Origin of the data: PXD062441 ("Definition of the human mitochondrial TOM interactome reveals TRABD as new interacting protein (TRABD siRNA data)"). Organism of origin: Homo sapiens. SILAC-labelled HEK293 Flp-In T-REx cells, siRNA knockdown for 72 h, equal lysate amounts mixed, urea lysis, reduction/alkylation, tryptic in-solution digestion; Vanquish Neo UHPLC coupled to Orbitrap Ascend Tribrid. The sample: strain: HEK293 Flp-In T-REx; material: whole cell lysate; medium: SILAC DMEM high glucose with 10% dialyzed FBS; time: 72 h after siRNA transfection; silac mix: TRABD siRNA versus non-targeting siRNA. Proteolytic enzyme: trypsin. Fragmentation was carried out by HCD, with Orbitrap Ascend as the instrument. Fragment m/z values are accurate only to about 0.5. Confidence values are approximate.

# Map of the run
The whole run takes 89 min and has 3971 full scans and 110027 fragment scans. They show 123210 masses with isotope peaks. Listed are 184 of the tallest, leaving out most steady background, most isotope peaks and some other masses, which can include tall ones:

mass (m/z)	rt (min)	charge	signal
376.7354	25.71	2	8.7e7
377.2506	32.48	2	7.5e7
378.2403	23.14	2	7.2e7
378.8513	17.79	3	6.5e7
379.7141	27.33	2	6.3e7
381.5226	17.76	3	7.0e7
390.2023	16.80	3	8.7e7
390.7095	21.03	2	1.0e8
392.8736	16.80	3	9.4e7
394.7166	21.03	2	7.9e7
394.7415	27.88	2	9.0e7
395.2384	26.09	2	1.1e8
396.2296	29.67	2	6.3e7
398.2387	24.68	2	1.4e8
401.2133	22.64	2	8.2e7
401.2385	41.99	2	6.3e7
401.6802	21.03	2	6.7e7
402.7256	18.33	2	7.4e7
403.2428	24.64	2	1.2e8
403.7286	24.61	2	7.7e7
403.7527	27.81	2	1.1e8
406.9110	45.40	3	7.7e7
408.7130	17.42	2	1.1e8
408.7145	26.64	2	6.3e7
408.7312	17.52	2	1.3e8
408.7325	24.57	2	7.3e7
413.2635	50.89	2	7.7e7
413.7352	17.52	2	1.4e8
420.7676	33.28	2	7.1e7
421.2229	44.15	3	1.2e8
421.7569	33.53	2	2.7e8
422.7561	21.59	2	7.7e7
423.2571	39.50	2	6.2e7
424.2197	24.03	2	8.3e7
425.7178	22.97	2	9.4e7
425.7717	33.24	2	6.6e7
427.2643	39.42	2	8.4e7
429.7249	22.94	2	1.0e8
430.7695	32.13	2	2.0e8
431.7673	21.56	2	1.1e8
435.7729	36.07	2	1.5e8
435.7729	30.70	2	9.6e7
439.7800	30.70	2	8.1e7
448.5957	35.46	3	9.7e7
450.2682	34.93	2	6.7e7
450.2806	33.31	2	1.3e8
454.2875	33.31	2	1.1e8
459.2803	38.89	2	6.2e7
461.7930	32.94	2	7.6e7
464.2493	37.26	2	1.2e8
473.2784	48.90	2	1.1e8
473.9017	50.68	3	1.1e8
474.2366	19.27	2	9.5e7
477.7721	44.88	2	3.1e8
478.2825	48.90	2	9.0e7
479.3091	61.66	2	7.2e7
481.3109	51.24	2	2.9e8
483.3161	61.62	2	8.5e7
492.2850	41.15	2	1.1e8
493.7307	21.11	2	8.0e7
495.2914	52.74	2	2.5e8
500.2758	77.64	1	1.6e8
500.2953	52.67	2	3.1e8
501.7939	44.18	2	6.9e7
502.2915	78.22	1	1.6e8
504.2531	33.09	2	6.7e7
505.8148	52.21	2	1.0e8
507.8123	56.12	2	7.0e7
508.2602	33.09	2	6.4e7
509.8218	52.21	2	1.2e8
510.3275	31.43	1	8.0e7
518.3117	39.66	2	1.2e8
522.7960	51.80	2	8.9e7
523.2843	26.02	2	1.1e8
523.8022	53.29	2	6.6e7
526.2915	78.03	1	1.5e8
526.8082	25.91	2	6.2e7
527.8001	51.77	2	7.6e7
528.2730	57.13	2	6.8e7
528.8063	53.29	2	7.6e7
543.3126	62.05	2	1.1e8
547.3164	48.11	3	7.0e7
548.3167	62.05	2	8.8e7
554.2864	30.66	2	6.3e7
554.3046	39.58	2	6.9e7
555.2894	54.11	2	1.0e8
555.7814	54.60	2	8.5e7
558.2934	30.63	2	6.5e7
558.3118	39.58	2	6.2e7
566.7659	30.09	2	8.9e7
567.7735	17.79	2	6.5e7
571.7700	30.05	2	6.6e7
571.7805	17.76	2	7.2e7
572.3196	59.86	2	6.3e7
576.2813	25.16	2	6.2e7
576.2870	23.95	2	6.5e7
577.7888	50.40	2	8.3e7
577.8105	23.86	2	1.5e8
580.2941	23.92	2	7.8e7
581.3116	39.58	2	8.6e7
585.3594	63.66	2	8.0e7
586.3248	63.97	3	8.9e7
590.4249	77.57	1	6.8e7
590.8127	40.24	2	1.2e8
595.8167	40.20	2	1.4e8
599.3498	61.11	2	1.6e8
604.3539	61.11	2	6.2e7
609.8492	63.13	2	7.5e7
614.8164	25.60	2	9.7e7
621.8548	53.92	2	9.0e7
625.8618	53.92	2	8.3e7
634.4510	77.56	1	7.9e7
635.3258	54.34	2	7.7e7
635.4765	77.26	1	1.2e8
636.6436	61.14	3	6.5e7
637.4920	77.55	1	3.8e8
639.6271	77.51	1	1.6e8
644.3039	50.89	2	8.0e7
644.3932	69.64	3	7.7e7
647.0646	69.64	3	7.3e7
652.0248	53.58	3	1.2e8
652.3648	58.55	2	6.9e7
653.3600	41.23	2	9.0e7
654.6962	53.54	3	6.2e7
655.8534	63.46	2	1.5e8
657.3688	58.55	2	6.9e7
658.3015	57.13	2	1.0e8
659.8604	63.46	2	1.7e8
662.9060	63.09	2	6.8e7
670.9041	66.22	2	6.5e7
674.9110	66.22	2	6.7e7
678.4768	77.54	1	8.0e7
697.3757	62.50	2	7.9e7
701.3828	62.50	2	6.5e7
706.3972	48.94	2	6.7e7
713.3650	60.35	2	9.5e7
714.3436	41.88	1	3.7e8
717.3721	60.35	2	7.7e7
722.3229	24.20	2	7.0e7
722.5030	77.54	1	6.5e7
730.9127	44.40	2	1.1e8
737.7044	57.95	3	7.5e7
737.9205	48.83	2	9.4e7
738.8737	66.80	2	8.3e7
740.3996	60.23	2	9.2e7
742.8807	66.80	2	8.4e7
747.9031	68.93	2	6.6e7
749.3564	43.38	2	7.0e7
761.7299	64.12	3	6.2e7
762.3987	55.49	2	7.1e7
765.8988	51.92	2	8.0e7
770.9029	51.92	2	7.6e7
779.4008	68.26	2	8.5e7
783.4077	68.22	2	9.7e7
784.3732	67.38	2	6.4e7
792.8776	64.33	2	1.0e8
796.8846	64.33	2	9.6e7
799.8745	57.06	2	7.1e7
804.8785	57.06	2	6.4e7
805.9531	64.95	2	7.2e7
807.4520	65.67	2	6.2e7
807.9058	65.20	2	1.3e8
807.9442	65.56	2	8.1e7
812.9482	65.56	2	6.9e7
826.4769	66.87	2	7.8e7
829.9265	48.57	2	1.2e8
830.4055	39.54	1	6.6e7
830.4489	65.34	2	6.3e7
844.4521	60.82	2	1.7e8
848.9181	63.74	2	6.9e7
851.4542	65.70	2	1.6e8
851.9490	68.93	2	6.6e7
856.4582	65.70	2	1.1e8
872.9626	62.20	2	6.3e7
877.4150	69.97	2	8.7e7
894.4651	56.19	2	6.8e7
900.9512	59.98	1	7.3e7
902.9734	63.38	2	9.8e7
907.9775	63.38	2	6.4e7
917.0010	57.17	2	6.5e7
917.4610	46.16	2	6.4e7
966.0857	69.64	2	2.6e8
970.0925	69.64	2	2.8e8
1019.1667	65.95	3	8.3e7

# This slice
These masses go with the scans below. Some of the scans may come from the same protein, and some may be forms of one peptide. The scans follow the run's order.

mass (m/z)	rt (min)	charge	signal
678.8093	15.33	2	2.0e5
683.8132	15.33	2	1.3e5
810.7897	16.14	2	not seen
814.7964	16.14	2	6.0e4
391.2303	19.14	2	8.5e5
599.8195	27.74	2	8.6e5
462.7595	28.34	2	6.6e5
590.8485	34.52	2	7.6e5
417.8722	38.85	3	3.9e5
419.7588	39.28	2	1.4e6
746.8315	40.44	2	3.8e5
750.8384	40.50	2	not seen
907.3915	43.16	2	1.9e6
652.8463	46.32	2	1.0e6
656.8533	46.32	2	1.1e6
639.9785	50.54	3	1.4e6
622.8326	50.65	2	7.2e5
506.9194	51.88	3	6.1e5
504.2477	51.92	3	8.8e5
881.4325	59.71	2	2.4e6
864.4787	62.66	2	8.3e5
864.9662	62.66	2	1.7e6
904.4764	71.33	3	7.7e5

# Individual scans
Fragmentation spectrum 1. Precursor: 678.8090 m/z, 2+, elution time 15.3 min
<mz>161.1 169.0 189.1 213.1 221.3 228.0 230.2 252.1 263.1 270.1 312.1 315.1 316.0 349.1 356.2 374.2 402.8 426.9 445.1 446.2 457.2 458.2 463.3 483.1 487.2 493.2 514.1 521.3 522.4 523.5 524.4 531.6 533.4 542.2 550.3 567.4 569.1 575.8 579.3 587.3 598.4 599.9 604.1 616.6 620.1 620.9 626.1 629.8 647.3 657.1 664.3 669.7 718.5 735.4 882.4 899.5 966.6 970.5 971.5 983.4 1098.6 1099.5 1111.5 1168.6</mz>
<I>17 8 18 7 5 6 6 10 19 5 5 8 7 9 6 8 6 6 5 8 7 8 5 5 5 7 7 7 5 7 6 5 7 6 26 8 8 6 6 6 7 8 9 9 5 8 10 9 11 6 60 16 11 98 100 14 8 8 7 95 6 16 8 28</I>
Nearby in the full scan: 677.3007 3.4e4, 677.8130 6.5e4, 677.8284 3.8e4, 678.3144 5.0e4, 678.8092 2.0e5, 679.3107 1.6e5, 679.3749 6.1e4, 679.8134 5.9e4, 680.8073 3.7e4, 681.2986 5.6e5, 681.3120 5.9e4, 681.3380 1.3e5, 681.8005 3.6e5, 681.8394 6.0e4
Best candidate: TSGQTFANSNSSR (prob. 0.99)
From: Kinesin-like protein KIF2C (KIF2C, Q99661)
Explained peaks: [(161.1, "a2"), (189.1, "b2"), (349.1, "y3"), (356.2, "b4-H2O"), (374.2, "b4"), (446.2, "y4-NH3"), (457.2, "b5-H2O"), (458.2, "b5-NH3"), (463.3, "y4"), (550.3, "y5"), (647.3, "y6-NH3"), (664.3, "y6"), (669.7, "parent-H2O(2+)"), (735.4, "y7"), (882.4, "y8"), (983.4, "y9"), (1111.5, "y10"), (1168.6, "y11")]

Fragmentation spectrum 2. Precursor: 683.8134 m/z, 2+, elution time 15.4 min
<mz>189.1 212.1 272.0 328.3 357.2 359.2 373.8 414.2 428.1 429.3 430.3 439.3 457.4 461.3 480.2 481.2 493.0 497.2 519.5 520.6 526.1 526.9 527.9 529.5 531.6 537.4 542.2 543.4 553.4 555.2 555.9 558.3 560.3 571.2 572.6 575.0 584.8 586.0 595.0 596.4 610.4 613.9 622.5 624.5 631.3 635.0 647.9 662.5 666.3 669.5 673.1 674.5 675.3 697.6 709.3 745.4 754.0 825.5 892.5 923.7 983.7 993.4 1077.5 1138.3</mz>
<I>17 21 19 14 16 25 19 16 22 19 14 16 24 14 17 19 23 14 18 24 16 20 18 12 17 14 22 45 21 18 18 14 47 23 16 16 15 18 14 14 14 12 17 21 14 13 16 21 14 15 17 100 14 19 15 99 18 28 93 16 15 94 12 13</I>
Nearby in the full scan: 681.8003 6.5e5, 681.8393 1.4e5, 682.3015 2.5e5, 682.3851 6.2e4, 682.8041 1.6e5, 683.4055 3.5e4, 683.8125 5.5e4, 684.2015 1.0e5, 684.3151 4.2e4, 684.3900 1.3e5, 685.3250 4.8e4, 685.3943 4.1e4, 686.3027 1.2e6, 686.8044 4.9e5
Compared with scan 1, the neutral mass is about 10.01 Da heavier. Shared peaks include scan 1's b2. Moved by the same mass: that scan's y3 to 359.2, y5 to 560.3, y6 to 674.5, y7 to 745.4, y8 to 892.5.
Best candidate: TSGQTFANSNSSR(+10) (prob. 0.99)
From: Kinesin-like protein KIF2C (KIF2C, Q99661)
Explained peaks: [(189.1, "b2"), (272.0, "y2"), (357.2, "b4-NH3"), (359.2, "y3"), (497.2, "y9(2+)"), (560.3, "y5"), (622.5, "b6"), (674.5, "y6"), (745.4, "y7"), (892.5, "y8"), (993.4, "y9"), (1077.5, "b11-H2O")]

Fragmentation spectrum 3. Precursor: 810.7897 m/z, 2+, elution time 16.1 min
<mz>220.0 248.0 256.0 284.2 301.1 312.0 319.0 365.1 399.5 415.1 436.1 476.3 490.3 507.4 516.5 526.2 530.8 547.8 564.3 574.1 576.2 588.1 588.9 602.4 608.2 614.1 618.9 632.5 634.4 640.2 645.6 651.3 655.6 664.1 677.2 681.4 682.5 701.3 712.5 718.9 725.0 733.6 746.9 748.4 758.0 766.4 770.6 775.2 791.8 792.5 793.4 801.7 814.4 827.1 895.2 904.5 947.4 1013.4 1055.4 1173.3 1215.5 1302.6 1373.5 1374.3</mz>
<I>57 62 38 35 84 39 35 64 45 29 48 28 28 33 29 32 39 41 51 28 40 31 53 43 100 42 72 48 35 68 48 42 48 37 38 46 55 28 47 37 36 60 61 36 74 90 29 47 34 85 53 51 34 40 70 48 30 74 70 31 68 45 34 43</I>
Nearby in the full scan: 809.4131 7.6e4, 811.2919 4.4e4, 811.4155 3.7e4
Best candidate: C(cam)SASC(cam)C(cam)EDSQASMK (prob. 0.99)
From: Protein FAM136A (FAM136A, Q96C01)
Explained peaks: [(220.0, "a2"), (248.0, "b2"), (301.1, "b3-H2O"), (319.0, "b3"), (365.1, "y3"), (436.1, "y4"), (564.3, "y5"), (608.2, "y10(2+)"), (651.3, "y6"), (766.4, "y7"), (801.7, "parent-H2O(2+)"), (895.2, "y8"), (1055.4, "y9"), (1215.5, "y10"), (1302.6, "y11"), (1373.5, "y12")]

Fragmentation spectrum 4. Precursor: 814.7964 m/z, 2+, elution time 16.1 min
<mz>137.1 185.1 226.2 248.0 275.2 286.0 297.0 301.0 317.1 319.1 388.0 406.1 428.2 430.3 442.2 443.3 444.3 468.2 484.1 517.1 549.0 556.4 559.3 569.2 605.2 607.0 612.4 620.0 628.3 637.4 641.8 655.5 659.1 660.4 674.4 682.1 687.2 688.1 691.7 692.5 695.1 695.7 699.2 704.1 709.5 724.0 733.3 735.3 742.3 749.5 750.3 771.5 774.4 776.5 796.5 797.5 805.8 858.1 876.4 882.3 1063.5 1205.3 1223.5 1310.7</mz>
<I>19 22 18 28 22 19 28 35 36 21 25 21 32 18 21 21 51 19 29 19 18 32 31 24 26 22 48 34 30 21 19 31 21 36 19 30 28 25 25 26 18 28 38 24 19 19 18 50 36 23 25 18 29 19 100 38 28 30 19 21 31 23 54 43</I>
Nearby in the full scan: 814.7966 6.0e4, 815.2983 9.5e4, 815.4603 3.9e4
Against scan 3, the neutral mass is about 8.01 Da heavier. Shared peaks include that scan's b2 and b3. Moved by the same mass, divided by the ion's charge: that scan's y4 to 444.3, y7 to 774.4, y9 to 1063.5, y10 to 1223.5, y10(2+) to 612.4.
Best candidate: C(cam)SASC(cam)C(cam)EDSQASMK(+8) (prob. 0.99)
From: Protein FAM136A (FAM136A, Q96C01)
Explained peaks: [(137.1, "y1-H2O"), (248.0, "b2"), (319.1, "b3"), (388.0, "y7(2+) or b4-H2O"), (406.1, "b4"), (443.3, "y8-H2O(2+)"), (444.3, "y4"), (612.4, "y10(2+)"), (774.4, "y7"), (805.8, "parent-H2O(2+)"), (1063.5, "y9"), (1223.5, "y10"), (1310.7, "y11")]

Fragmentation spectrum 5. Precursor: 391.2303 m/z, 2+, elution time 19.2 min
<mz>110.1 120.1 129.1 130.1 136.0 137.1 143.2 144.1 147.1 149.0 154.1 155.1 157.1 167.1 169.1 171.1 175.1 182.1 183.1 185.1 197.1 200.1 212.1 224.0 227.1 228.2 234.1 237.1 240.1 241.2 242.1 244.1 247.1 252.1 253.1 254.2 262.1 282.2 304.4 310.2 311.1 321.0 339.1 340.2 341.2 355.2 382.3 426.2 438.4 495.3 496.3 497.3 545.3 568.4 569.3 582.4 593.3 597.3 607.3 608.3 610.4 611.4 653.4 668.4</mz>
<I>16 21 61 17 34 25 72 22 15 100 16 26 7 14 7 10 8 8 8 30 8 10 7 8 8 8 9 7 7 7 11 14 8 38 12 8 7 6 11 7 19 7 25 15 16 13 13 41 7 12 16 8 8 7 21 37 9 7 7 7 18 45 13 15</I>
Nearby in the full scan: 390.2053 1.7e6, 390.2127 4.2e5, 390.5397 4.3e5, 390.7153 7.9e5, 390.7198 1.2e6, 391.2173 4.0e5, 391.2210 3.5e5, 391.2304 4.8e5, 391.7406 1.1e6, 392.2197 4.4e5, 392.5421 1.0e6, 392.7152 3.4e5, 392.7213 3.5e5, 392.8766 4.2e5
Best candidate: QAGVAIGR(+10) (prob. 0.99)
From: PHD finger-like domain-containing protein 5A (PHF5A, Q7RTV0)
Explained peaks: [(167.1, "y1-H2O"), (182.1, "b2-H2O"), (185.1, "y1"), (200.1, "b2"), (240.1, "b3-NH3"), (242.1, "y2"), (339.1, "b4-NH3"), (355.2, "y3"), (382.3, "parent-H2O(2+)"), (426.2, "y4"), (582.4, "y6"), (597.3, "b7"), (653.4, "y7")]

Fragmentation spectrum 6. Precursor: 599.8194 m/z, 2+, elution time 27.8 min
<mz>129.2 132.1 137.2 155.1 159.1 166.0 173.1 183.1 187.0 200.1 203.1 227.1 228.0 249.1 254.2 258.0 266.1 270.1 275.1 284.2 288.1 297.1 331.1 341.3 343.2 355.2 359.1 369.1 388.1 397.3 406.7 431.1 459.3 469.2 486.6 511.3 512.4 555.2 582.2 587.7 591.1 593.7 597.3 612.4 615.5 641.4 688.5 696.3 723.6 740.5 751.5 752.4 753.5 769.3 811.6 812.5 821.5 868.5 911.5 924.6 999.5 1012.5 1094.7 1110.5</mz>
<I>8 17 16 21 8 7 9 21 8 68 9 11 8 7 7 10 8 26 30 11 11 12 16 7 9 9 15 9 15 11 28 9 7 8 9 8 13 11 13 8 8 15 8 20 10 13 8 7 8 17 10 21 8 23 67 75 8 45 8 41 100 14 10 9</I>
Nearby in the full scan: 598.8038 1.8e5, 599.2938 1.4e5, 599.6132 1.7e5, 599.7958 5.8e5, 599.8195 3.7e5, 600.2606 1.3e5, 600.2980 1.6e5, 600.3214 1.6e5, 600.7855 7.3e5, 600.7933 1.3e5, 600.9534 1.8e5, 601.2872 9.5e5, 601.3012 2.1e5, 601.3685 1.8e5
Best candidate: NC(cam)IAQTSAVVK(+8) (prob. 0.99)
From: Protein MIX23 (MIX23, Q4VC31)
Explained peaks: [(137.2, "y1-H2O"), (155.1, "y1"), (254.2, "y2"), (258.0, "b2-NH3"), (275.1, "b2"), (388.1, "b3"), (431.1, "a4"), (459.3, "b4"), (511.3, "y5"), (612.4, "y6"), (688.5, "b6"), (740.5, "y7"), (811.6, "y8"), (924.6, "y9")]

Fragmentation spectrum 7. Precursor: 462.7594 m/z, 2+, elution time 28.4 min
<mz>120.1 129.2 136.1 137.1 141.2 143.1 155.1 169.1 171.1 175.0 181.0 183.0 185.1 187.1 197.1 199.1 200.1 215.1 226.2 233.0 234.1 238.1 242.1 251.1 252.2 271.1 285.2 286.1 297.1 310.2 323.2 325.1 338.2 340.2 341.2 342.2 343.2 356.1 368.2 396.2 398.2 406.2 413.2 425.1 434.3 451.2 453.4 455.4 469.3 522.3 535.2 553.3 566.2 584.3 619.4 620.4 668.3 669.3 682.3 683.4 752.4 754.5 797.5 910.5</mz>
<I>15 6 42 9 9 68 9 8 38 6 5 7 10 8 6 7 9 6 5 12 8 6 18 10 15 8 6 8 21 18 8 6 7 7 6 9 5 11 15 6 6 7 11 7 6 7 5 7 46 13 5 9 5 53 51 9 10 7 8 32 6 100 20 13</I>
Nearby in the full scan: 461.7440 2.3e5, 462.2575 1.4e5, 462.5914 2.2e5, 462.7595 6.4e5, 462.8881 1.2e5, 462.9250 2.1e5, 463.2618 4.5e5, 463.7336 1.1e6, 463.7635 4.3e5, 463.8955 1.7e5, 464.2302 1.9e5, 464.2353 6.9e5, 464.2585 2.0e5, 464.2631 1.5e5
Best candidate: AVAVDLGNR(+10) (prob. 0.99)
From: Polyribonucleotide nucleotidyltransferase 1, mitochondrial (PNPT1, Q8TCS8)
Explained peaks: [(143.1, "a2"), (171.1, "b2"), (185.1, "y1"), (242.1, "b3"), (323.2, "b4-H2O"), (338.2, "y3-H2O"), (341.2, "b4"), (342.2, "y6(2+)"), (356.1, "y3"), (469.3, "y4"), (566.2, "y5-H2O"), (584.3, "y5"), (683.4, "y6"), (754.5, "y7")]

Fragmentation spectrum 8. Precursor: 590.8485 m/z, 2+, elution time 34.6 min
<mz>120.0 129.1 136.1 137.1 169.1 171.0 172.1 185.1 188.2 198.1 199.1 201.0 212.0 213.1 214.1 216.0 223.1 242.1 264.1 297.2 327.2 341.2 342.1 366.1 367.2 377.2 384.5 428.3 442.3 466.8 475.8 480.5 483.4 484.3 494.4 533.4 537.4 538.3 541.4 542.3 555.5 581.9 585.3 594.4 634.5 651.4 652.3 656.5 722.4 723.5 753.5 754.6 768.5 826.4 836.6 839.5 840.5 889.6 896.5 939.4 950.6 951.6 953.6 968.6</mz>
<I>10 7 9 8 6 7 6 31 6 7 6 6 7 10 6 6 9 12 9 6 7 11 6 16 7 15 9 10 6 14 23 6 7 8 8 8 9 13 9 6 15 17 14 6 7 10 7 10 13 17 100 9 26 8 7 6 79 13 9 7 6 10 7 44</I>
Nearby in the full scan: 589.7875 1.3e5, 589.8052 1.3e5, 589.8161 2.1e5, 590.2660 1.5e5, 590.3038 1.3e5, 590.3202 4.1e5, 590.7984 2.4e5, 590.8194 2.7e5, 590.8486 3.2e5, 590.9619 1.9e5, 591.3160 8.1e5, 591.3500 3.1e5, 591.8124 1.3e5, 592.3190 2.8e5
Best candidate: VLQSPATTVVR(+10) (prob. 0.99)
From: Polyribonucleotide nucleotidyltransferase 1, mitochondrial (PNPT1, Q8TCS8)
Explained peaks: [(185.1, "y1 or a2"), (213.1, "b2"), (341.2, "b3"), (377.2, "y7(2+)"), (428.3, "b4"), (484.3, "y4"), (541.4, "y10(2+)"), (581.9, "parent-H2O(2+)"), (585.3, "y5"), (656.5, "y6"), (753.5, "y7"), (754.6, "y7 iso1"), (840.5, "y8"), (950.6, "y9-H2O"), (951.6, "y9-NH3"), (968.6, "y9")]

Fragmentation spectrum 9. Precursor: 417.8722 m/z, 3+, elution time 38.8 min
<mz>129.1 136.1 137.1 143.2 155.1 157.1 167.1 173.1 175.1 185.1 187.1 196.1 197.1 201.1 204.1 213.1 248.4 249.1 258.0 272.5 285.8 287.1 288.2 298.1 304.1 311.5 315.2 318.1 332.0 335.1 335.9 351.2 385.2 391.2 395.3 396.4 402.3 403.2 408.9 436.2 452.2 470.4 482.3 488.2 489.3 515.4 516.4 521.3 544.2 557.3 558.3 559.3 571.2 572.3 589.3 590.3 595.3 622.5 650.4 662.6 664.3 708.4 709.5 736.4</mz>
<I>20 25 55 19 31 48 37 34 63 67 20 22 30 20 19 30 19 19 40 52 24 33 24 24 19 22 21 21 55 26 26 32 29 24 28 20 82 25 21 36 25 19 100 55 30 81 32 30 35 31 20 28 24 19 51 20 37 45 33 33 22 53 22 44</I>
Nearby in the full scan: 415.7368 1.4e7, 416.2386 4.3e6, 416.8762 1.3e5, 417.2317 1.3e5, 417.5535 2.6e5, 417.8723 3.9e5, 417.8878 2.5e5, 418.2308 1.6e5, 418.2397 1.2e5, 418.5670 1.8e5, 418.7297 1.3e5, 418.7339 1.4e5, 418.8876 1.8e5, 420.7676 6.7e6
Best candidate: (cam)-HHPDLIFC(cam)R (prob. 0.35); else HH(cam)PDLIFC(cam)R (prob. 0.25); else H(cam)HPDLIFC(cam)R (prob. 0.10)
The peaks do not settle the modification site.
From: PHD finger-like domain-containing protein 5A (PHF5A, Q7RTV0), if the peptide is right
Explained peaks for the leading candidate: [(167.1, "a1"), (175.1, "y1"), (272.5, "b4(2+)"), (298.1, "y4(2+)"), (304.1, "a2"), (318.1, "y2-NH3"), (335.1, "y2"), (482.3, "y3"), (544.2, "b4"), (595.3, "y4"), (708.4, "y5"), (709.5, "y5 iso1")]

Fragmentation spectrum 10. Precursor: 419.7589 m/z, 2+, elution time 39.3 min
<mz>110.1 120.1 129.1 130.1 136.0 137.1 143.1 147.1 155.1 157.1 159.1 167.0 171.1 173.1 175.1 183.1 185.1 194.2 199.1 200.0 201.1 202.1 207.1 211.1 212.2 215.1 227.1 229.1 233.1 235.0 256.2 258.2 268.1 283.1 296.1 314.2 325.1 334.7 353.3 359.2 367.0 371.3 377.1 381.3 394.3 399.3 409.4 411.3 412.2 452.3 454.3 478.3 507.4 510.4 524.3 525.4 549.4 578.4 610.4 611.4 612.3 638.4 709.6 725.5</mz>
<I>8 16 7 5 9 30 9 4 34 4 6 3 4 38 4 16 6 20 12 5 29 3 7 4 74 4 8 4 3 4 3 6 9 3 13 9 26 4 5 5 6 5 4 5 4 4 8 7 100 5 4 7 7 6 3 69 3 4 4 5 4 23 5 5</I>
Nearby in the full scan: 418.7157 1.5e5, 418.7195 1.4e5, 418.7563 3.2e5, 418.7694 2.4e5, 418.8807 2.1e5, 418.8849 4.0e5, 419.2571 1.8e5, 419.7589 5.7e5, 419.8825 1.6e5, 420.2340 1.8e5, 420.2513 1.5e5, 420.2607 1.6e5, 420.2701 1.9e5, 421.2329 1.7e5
Best candidate: EALLSIGK(+8) (prob. 0.99)
From: Protein FAM136A (FAM136A, Q96C01)
Explained peaks: [(137.1, "y1-H2O"), (155.1, "y1"), (173.1, "a2"), (183.1, "b2-H2O"), (194.2, "y2-H2O"), (201.1, "b2"), (212.2, "y2"), (296.1, "b3-H2O"), (314.2, "b3"), (325.1, "y3"), (394.3, "y4-H2O"), (399.3, "a4"), (412.2, "y4"), (507.4, "y5-H2O"), (525.4, "y5"), (638.4, "y6")]

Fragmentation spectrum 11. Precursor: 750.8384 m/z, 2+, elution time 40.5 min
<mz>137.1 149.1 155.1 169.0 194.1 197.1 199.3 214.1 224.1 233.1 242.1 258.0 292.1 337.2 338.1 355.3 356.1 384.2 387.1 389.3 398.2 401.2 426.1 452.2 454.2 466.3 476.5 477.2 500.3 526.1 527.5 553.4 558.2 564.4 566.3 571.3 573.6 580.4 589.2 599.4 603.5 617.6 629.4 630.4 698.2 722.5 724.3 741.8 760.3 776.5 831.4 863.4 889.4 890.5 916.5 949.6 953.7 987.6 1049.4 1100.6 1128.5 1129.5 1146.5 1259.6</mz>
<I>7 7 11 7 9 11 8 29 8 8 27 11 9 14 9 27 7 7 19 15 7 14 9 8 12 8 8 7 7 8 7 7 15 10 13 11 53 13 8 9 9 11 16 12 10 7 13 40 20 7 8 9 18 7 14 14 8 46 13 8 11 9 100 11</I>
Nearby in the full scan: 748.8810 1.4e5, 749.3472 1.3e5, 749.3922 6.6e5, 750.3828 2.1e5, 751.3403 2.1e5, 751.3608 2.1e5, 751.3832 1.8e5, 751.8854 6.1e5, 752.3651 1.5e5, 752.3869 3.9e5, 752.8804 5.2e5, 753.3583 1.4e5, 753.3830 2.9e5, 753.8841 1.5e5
Best candidate: QLLPC(cam)EMAC(cam)NEK(+8) (prob. 0.99)
From: N-acetylneuraminate-9-phosphate synthase (NANS, Q9NR45)
Explained peaks: [(137.1, "y1-H2O"), (155.1, "y1"), (214.1, "a2"), (224.1, "b2-H2O"), (242.1, "b2"), (337.2, "b3-H2O"), (355.3, "b3"), (356.1, "b3 iso1"), (398.2, "y3"), (452.2, "b4"), (558.2, "y4"), (573.6, "y9(2+)"), (629.4, "y5"), (724.3, "b6-NH3"), (741.8, "parent-H2O(2+)"), (760.3, "y6"), (889.4, "y7"), (890.5, "y7 iso1"), (1049.4, "y8"), (1146.5, "y9"), (1259.6, "y10")]

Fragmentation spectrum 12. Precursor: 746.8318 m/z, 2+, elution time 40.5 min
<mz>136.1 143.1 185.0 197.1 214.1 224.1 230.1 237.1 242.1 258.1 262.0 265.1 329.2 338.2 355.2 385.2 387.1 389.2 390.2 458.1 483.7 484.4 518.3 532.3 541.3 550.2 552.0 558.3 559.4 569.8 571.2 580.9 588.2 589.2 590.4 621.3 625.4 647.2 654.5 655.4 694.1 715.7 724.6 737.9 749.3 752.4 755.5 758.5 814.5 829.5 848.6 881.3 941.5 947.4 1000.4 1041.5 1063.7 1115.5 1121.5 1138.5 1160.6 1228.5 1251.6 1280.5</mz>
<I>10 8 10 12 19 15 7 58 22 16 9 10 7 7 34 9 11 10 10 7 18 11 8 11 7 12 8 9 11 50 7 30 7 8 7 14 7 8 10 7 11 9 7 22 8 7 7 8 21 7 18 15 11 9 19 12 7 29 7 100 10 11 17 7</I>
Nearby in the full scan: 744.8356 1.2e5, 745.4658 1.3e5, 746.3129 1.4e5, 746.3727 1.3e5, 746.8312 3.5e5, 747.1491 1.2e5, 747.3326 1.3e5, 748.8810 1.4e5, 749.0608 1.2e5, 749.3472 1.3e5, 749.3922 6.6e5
Compared with scan 11, this peptide measures about 8.01 Da lighter. The peaks in common include scan 11's b2 and b3. Shifted by that mass: scan 11's y3 to 390.2, y4 to 550.2, y5 to 621.3, y6 to 752.4, y7 to 881.3.
Best candidate: QLLPC(cam)EMAC(cam)NEK (prob. 0.99)
From: N-acetylneuraminate-9-phosphate synthase (NANS, Q9NR45)
Explained peaks: [(214.1, "a2"), (224.1, "b2-H2O"), (242.1, "b2"), (258.1, "y2-H2O"), (338.2, "b3-NH3"), (355.2, "b3"), (390.2, "y3"), (532.3, "y4-H2O"), (550.2, "y4"), (569.8, "y9(2+)"), (621.3, "y5"), (737.9, "parent-H2O(2+)"), (752.4, "y6"), (881.3, "y7"), (1041.5, "y8"), (1121.5, "y9-NH3"), (1138.5, "y9"), (1251.6, "y10")]

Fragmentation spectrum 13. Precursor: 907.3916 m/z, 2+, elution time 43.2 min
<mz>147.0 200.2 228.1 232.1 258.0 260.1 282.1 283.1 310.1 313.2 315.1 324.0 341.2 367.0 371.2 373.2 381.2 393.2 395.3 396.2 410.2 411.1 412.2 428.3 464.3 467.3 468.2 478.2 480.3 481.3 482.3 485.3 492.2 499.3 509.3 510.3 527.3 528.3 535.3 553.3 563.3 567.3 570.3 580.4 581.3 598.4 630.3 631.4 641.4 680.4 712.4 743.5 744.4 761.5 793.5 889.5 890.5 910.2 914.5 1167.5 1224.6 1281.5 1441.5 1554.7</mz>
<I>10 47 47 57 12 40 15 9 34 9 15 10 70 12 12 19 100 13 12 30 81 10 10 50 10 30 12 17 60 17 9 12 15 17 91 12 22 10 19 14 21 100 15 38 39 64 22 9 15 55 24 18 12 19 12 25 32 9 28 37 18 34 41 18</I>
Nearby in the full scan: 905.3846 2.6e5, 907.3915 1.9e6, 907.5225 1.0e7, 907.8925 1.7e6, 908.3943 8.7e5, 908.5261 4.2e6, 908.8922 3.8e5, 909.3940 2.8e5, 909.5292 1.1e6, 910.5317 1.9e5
Best candidate: C(cam)VIC(cam)GGPGVSDAYYC(cam)K(+8) (prob. 0.99)
From: PHD finger-like domain-containing protein 5A (PHF5A, Q7RTV0)
Explained peaks: [(232.1, "a2"), (260.1, "b2"), (315.1, "y2"), (373.2, "b3"), (478.2, "y3"), (641.4, "y4"), (712.4, "y5"), (914.5, "y7"), (1167.5, "y10"), (1224.6, "y11"), (1281.5, "y12"), (1441.5, "y13"), (1554.7, "y14")]

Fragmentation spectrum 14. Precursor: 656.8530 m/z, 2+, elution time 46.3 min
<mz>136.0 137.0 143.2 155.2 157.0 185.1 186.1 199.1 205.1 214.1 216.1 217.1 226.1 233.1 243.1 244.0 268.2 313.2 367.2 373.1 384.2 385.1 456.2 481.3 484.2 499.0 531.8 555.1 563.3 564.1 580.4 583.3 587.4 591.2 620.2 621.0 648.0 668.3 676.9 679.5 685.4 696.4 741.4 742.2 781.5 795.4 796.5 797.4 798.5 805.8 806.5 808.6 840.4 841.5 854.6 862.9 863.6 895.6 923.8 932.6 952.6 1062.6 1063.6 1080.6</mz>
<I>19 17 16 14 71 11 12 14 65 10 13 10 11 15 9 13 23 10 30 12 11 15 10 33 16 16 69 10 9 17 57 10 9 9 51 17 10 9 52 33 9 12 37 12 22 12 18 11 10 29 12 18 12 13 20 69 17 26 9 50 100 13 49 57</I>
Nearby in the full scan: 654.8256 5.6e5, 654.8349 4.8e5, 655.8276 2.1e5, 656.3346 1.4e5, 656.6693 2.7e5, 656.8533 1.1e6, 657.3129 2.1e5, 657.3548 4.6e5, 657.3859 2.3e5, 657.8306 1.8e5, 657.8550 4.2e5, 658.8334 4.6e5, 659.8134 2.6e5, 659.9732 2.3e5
Best candidate: TMQGSEVVNVLK(+8) (prob. 0.99)
From: Programmed cell death 6-interacting protein (PDCD6IP, Q8WUM4)
Explained peaks: [(155.2, "y1"), (205.1, "a2"), (233.1, "b2"), (268.2, "y2"), (367.2, "y3"), (481.3, "y4"), (580.4, "y5"), (648.0, "parent-H2O(2+)"), (679.5, "y6"), (808.6, "y7"), (895.6, "y8"), (952.6, "y9"), (1062.6, "y10-H2O"), (1063.6, "y10-NH3"), (1080.6, "y10")]

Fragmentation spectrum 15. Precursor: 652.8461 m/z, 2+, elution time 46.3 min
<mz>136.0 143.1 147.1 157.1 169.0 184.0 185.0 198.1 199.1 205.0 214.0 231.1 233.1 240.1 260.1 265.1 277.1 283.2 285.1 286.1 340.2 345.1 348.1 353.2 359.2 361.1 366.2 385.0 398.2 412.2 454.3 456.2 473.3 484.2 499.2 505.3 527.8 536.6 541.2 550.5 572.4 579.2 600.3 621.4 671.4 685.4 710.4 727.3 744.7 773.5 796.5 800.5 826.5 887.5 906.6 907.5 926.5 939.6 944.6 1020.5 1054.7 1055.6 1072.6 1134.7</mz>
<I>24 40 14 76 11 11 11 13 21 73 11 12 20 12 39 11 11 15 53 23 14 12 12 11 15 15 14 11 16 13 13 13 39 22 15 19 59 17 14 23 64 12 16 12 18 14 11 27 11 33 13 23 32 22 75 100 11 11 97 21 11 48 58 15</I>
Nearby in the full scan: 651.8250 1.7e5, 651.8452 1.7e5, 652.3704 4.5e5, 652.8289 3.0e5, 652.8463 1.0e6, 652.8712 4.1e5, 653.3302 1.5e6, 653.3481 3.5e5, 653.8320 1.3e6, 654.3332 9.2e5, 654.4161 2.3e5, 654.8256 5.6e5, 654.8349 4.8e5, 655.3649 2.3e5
Relative to scan 14, the neutral mass is about 8.01 Da lighter. Recurring here: that scan's b2. Shifted by that mass: that scan's y1 to 147.1, y2 to 260.1, y3 to 359.2, y4 to 473.3, y5 to 572.4.
Best candidate: TMQGSEVVNVLK (prob. 0.99)
From: Programmed cell death 6-interacting protein (PDCD6IP, Q8WUM4)
Explained peaks: [(147.1, "y1"), (205.0, "a2"), (233.1, "b2"), (260.1, "y2"), (359.2, "y3"), (361.1, "b3"), (473.3, "y4"), (505.3, "b5"), (572.4, "y5"), (671.4, "y6"), (800.5, "y7"), (887.5, "y8"), (926.5, "y9-H2O"), (944.6, "y9"), (1055.6, "y10-NH3"), (1072.6, "y10")]

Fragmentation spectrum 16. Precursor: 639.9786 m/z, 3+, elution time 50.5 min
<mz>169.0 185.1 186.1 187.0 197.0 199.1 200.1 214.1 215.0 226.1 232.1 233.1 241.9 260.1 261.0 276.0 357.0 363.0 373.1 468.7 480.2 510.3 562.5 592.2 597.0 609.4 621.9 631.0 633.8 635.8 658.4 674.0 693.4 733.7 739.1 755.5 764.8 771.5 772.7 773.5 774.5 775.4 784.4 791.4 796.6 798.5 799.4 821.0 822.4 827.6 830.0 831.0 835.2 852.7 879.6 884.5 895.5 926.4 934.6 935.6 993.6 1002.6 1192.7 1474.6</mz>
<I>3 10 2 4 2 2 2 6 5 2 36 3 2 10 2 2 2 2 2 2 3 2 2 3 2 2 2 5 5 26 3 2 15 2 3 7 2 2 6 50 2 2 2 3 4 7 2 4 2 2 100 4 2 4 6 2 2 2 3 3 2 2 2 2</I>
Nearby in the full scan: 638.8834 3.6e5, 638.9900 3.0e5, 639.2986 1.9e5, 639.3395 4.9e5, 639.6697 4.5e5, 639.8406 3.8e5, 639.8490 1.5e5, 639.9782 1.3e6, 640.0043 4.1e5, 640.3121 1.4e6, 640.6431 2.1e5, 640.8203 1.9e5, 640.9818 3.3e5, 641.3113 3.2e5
Best candidate: C(cam)VIC(cam)DSYVR(+10)PC(cam)TLVR(+10) (prob. 0.99)
From: PHD finger-like domain-containing protein 5A (PHF5A, Q7RTV0)
Explained peaks: [(185.1, "y1"), (232.1, "a2"), (260.1, "b2"), (631.0, "b10(2+)"), (635.8, "y10(2+)"), (658.4, "y5"), (693.4, "y11(2+)"), (755.5, "y6"), (773.5, "y12(2+)"), (821.0, "y13-H2O(2+)"), (830.0, "y13(2+)"), (879.6, "y14(2+)")]

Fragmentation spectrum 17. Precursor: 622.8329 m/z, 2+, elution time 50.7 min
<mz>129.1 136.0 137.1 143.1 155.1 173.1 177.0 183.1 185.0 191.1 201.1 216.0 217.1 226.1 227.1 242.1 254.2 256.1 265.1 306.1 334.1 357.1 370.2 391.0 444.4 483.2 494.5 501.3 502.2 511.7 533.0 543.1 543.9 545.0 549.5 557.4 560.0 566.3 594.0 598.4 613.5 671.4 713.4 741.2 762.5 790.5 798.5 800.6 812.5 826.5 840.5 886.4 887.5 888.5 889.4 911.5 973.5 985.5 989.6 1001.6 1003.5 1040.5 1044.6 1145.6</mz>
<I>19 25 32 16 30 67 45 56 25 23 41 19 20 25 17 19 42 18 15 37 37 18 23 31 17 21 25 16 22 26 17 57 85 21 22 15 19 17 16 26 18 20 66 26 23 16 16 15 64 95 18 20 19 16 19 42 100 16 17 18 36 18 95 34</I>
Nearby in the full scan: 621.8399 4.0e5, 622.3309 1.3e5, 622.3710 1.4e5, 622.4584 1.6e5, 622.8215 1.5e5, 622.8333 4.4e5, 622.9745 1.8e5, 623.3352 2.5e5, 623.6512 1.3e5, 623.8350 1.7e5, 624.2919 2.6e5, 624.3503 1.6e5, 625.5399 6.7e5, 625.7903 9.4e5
Best candidate: VTAFLDDLSQK(+8) (prob. 0.99)
From: Neurolysin, mitochondrial (NLN, Q9BYT8)
Explained peaks: [(137.1, "y1-H2O"), (155.1, "y1"), (173.1, "a2"), (183.1, "b2-H2O"), (201.1, "b2"), (254.2, "b3-H2O"), (357.1, "y6(2+)"), (370.2, "y3"), (483.2, "y4"), (598.4, "y5"), (713.4, "y6"), (762.5, "b7"), (826.5, "y7"), (973.5, "y8"), (1044.6, "y9"), (1145.6, "y10")]

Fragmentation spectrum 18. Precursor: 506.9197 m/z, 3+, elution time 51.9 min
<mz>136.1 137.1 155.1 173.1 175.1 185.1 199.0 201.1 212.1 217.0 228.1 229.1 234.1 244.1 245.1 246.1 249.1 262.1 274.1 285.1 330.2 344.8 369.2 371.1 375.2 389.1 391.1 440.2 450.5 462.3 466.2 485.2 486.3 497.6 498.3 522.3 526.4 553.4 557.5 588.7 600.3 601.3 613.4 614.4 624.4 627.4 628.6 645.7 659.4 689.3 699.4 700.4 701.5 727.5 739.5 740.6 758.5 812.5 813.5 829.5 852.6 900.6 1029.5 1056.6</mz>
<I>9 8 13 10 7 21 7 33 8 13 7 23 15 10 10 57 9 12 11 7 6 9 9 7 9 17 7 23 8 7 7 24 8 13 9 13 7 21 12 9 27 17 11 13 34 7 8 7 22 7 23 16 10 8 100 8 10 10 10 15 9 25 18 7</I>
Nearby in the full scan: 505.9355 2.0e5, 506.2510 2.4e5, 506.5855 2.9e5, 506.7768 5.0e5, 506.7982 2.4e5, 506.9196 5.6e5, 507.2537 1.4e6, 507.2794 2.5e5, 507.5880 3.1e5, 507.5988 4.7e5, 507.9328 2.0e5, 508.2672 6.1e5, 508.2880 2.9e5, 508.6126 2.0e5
Best candidate: VENFEAAVHFYGK(+8) (prob. 0.99)
From: Small glutamine-rich tetratricopeptide repeat-containing protein alpha (SGTA, O43765)
Explained peaks: [(136.1, "Y immonium"), (155.1, "y1"), (201.1, "a2"), (212.1, "y2"), (229.1, "b2"), (246.1, "b4(2+)"), (330.2, "y5(2+)"), (375.2, "y3"), (462.3, "a4"), (522.3, "y4"), (588.7, "y10(2+)"), (659.4, "y5"), (758.5, "y6"), (812.5, "y7-NH3"), (829.5, "y7"), (900.6, "y8"), (1029.5, "y9")]

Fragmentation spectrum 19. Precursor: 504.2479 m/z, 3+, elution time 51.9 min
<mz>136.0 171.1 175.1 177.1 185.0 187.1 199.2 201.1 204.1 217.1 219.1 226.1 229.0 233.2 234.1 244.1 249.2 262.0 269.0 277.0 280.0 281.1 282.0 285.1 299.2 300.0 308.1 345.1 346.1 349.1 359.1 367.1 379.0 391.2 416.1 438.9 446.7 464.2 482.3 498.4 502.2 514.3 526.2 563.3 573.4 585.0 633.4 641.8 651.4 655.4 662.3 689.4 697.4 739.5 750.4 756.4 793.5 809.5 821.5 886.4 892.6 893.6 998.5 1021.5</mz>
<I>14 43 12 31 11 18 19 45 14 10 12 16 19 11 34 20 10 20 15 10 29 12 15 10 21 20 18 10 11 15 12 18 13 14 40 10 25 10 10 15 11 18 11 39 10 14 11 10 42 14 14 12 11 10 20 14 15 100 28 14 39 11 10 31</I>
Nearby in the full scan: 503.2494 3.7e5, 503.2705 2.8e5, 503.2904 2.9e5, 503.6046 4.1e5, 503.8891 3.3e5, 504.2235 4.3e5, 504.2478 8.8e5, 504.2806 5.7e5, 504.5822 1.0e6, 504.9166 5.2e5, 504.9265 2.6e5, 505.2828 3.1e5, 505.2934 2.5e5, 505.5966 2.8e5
Relative to scan 18, this peptide measures about 8.02 Da lighter. Shared peaks include scan 18's b2. Moved by the same mass: that scan's y2 to 204.1, y3 to 367.1, y4 to 514.3, y5 to 651.4, y6 to 750.4.
Best candidate: VENFEAAVHFYGK (prob. 0.99)
From: Small glutamine-rich tetratricopeptide repeat-containing protein alpha (SGTA, O43765)
Explained peaks: [(136.0, "Y immonium"), (187.1, "y2-NH3"), (201.1, "a2"), (204.1, "y2"), (229.0, "b2"), (367.1, "y3"), (446.7, "y8(2+)"), (498.4, "parent-H2O(3+)"), (514.3, "y4"), (585.0, "y10(2+)"), (641.8, "y11(2+)"), (651.4, "y5"), (750.4, "y6"), (821.5, "y7"), (892.6, "y8"), (893.6, "y8 iso1"), (1021.5, "y9")]

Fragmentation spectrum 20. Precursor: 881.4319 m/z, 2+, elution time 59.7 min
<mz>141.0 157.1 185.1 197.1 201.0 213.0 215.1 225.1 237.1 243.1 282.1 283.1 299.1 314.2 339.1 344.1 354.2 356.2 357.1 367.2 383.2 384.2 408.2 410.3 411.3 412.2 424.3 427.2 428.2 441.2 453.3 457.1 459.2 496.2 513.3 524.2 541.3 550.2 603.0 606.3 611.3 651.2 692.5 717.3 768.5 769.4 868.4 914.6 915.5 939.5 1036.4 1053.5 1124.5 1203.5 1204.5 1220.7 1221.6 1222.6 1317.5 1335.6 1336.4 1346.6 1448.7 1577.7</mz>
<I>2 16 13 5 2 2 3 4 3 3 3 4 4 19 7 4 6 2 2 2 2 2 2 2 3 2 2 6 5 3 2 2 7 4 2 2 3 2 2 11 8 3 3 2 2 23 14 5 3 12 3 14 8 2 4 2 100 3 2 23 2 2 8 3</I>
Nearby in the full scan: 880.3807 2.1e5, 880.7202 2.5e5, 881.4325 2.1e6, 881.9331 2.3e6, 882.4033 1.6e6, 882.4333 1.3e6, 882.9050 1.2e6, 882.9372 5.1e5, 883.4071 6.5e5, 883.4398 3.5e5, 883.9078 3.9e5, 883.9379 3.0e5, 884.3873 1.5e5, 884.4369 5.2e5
Best candidate: AIELNPANAVYFC(cam)NR(+10) (prob. 0.99)
From: Small glutamine-rich tetratricopeptide repeat-containing protein alpha (SGTA, O43765)
Explained peaks: [(157.1, "a2"), (185.1, "y1 or b2"), (282.1, "y2-NH3"), (299.1, "y2"), (314.2, "b3"), (427.2, "b4"), (441.2, "y3-H2O"), (459.2, "y3"), (513.3, "a5"), (524.2, "b5-NH3"), (541.3, "b5"), (606.3, "y4"), (611.3, "y10(2+)"), (692.5, "b7-NH3"), (769.4, "y5"), (868.4, "y6"), (939.5, "y7"), (1036.4, "y8-NH3"), (1053.5, "y8"), (1124.5, "y9"), (1204.5, "y10-NH3"), (1221.6, "y10"), (1222.6, "y10 iso1"), (1335.6, "y11"), (1336.4, "y11 iso1"), (1448.7, "y12")]

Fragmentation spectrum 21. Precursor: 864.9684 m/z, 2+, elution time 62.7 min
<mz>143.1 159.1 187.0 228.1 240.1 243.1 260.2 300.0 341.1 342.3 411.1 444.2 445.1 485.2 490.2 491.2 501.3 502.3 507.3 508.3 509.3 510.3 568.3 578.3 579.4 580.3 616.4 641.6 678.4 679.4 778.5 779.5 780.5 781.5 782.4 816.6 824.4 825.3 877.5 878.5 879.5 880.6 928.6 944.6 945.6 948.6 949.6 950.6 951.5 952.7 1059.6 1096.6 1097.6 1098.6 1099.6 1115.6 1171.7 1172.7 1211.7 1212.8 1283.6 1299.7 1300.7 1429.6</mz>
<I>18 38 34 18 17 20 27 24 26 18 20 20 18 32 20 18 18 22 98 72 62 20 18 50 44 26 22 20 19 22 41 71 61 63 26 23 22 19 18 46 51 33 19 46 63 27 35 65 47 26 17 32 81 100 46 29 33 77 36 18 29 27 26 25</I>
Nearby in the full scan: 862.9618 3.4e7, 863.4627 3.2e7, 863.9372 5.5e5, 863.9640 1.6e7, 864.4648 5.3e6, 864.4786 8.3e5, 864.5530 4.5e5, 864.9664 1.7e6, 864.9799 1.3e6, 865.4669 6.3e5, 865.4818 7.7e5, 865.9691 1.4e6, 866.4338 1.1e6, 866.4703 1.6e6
Best candidate: SVIEQGGIQ(deam)TVDQLIK (prob. 0.95)
From: Programmed cell death 6-interacting protein (PDCD6IP, Q8WUM4)
Explained peaks: [(159.1, "a2"), (187.0, "b2"), (260.2, "y2"), (300.0, "b3"), (411.1, "b4-H2O"), (501.3, "y4"), (616.4, "y5"), (816.6, "y7"), (928.6, "y8-NH3"), (945.6, "y8"), (1115.6, "y10"), (1172.7, "y11"), (1283.6, "y12-NH3"), (1429.6, "y13")]

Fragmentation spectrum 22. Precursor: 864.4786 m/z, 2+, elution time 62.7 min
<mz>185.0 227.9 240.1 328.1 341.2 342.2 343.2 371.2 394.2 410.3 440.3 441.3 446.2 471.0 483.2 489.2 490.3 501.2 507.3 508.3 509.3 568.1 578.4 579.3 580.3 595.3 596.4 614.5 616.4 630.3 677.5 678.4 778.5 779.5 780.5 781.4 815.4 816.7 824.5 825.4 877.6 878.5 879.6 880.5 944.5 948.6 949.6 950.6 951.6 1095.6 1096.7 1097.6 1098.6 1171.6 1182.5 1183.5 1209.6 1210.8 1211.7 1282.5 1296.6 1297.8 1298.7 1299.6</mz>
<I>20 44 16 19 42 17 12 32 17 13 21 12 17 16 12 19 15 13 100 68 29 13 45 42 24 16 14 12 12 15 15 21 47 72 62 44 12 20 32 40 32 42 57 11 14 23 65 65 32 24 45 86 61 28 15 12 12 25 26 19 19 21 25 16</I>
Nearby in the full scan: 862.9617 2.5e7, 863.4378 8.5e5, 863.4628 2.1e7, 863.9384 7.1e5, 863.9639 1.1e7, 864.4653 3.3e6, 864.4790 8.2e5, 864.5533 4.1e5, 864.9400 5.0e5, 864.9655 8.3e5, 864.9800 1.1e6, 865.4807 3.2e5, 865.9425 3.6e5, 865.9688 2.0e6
Against scan 21, this peptide measures about 0.98 Da lighter. Recurring here: that scan's y4, y5 and y7.
Best candidate: SVIEQGGIQTVDQLIK (prob. 0.90)
From: Programmed cell death 6-interacting protein (PDCD6IP, Q8WUM4)
Explained peaks: [(483.2, "y4-H2O"), (501.2, "y4"), (614.5, "b6"), (616.4, "y5"), (816.7, "y7"), (944.5, "y8"), (1095.6, "b11-NH3"), (1171.6, "y11"), (1209.6, "b12-H2O")]

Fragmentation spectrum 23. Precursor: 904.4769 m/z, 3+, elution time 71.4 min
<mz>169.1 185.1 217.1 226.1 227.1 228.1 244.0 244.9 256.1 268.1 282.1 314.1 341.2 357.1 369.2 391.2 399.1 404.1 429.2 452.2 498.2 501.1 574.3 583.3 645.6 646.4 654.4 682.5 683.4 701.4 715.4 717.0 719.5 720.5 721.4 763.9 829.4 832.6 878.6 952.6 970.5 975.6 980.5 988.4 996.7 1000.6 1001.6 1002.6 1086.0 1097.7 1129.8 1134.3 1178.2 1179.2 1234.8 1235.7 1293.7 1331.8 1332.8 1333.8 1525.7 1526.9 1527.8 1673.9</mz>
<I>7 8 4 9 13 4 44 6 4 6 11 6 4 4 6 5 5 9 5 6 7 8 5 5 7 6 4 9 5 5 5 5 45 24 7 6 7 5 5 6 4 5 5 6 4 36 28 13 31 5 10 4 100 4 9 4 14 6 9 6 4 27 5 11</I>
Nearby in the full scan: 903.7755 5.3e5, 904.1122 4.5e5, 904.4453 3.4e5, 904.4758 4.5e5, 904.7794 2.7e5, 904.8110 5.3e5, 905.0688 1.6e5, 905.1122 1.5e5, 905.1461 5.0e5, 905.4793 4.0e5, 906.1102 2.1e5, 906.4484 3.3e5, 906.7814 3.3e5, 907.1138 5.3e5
Best candidate: DQIPSPGLMVFPK(+8)PVTALEYTFSR(+10) (prob. 0.99)
From: Sodium/potassium-transporting ATPase subunit beta-3 (ATP1B3, P54709)
Explained peaks: [(185.1, "y1"), (226.1, "b2-H2O"), (227.1, "b2-NH3"), (244.0, "b2"), (357.1, "b3"), (715.4, "y12(2+)"), (763.9, "y13(2+)"), (952.6, "y16(2+)"), (1086.0, "y19(2+)"), (1129.8, "y20(2+)"), (1178.2, "y21(2+)"), (1234.8, "y22(2+)"), (1293.7, "y11"), (1526.9, "y13"), (1527.8, "y13 iso1"), (1673.9, "y14")]

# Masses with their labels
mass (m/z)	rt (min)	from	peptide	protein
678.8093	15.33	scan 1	TSGQTFANSNSSR	KIF2C
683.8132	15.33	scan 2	TSGQTFANSNSSR(+10)	KIF2C
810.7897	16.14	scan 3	C(cam)SASC(cam)C(cam)EDSQASMK	FAM136A
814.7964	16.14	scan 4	C(cam)SASC(cam)C(cam)EDSQASMK(+8)	FAM136A
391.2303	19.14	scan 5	QAGVAIGR(+10)	PHF5A
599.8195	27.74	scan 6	NC(cam)IAQTSAVVK(+8)	MIX23
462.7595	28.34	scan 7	AVAVDLGNR(+10)	PNPT1
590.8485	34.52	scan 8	VLQSPATTVVR(+10)	PNPT1
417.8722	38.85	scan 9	(cam)-HHPDLIFC(cam)R (only a guess)	PHF5A, if the peptide is right
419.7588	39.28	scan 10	EALLSIGK(+8)	FAM136A
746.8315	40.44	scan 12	QLLPC(cam)EMAC(cam)NEK	NANS
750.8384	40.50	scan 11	QLLPC(cam)EMAC(cam)NEK(+8)	NANS
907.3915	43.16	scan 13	C(cam)VIC(cam)GGPGVSDAYYC(cam)K(+8)	PHF5A
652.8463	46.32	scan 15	TMQGSEVVNVLK	PDCD6IP
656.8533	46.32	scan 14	TMQGSEVVNVLK(+8)	PDCD6IP
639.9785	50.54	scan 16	C(cam)VIC(cam)DSYVR(+10)PC(cam)TLVR(+10)	PHF5A
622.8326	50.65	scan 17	VTAFLDDLSQK(+8)	NLN
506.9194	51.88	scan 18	VENFEAAVHFYGK(+8)	SGTA
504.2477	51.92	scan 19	VENFEAAVHFYGK	SGTA
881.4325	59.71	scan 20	AIELNPANAVYFC(cam)NR(+10)	SGTA
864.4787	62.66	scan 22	SVIEQGGIQTVDQLIK	PDCD6IP
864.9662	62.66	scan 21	SVIEQGGIQ(deam)TVDQLIK	PDCD6IP
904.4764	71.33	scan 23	DQIPSPGLMVFPK(+8)PVTALEYTFSR(+10)	ATP1B3

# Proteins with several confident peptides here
- Scans 3, 4 and 10: 2 peptides of Protein FAM136A (FAM136A, Q96C01). These scans cover residues 35-48 and 131-138 of its 138 residues.
- Scans 5, 13 and 16: 3 peptides of PHD finger-like domain-containing protein 5A (PHF5A, Q7RTV0). These scans cover residues 14-21, 30-44 and 58-73 of its 110 residues. Scan 9 may belong here too.
- Scans 7 and 8: 2 peptides of Polyribonucleotide nucleotidyltransferase 1, mitochondrial (PNPT1, Q8TCS8). These scans cover residues 46-54 and 751-761 of its 783 residues.
- Scans 14, 15, 21 and 22: 2 peptides of Programmed cell death 6-interacting protein (PDCD6IP, Q8WUM4). These scans cover residues 423-438 and 542-553 of its 868 residues.
- Scans 18, 19 and 20: 2 peptides of Small glutamine-rich tetratricopeptide repeat-containing protein alpha (SGTA, O43765). These scans cover residues 104-131 of its 313 residues.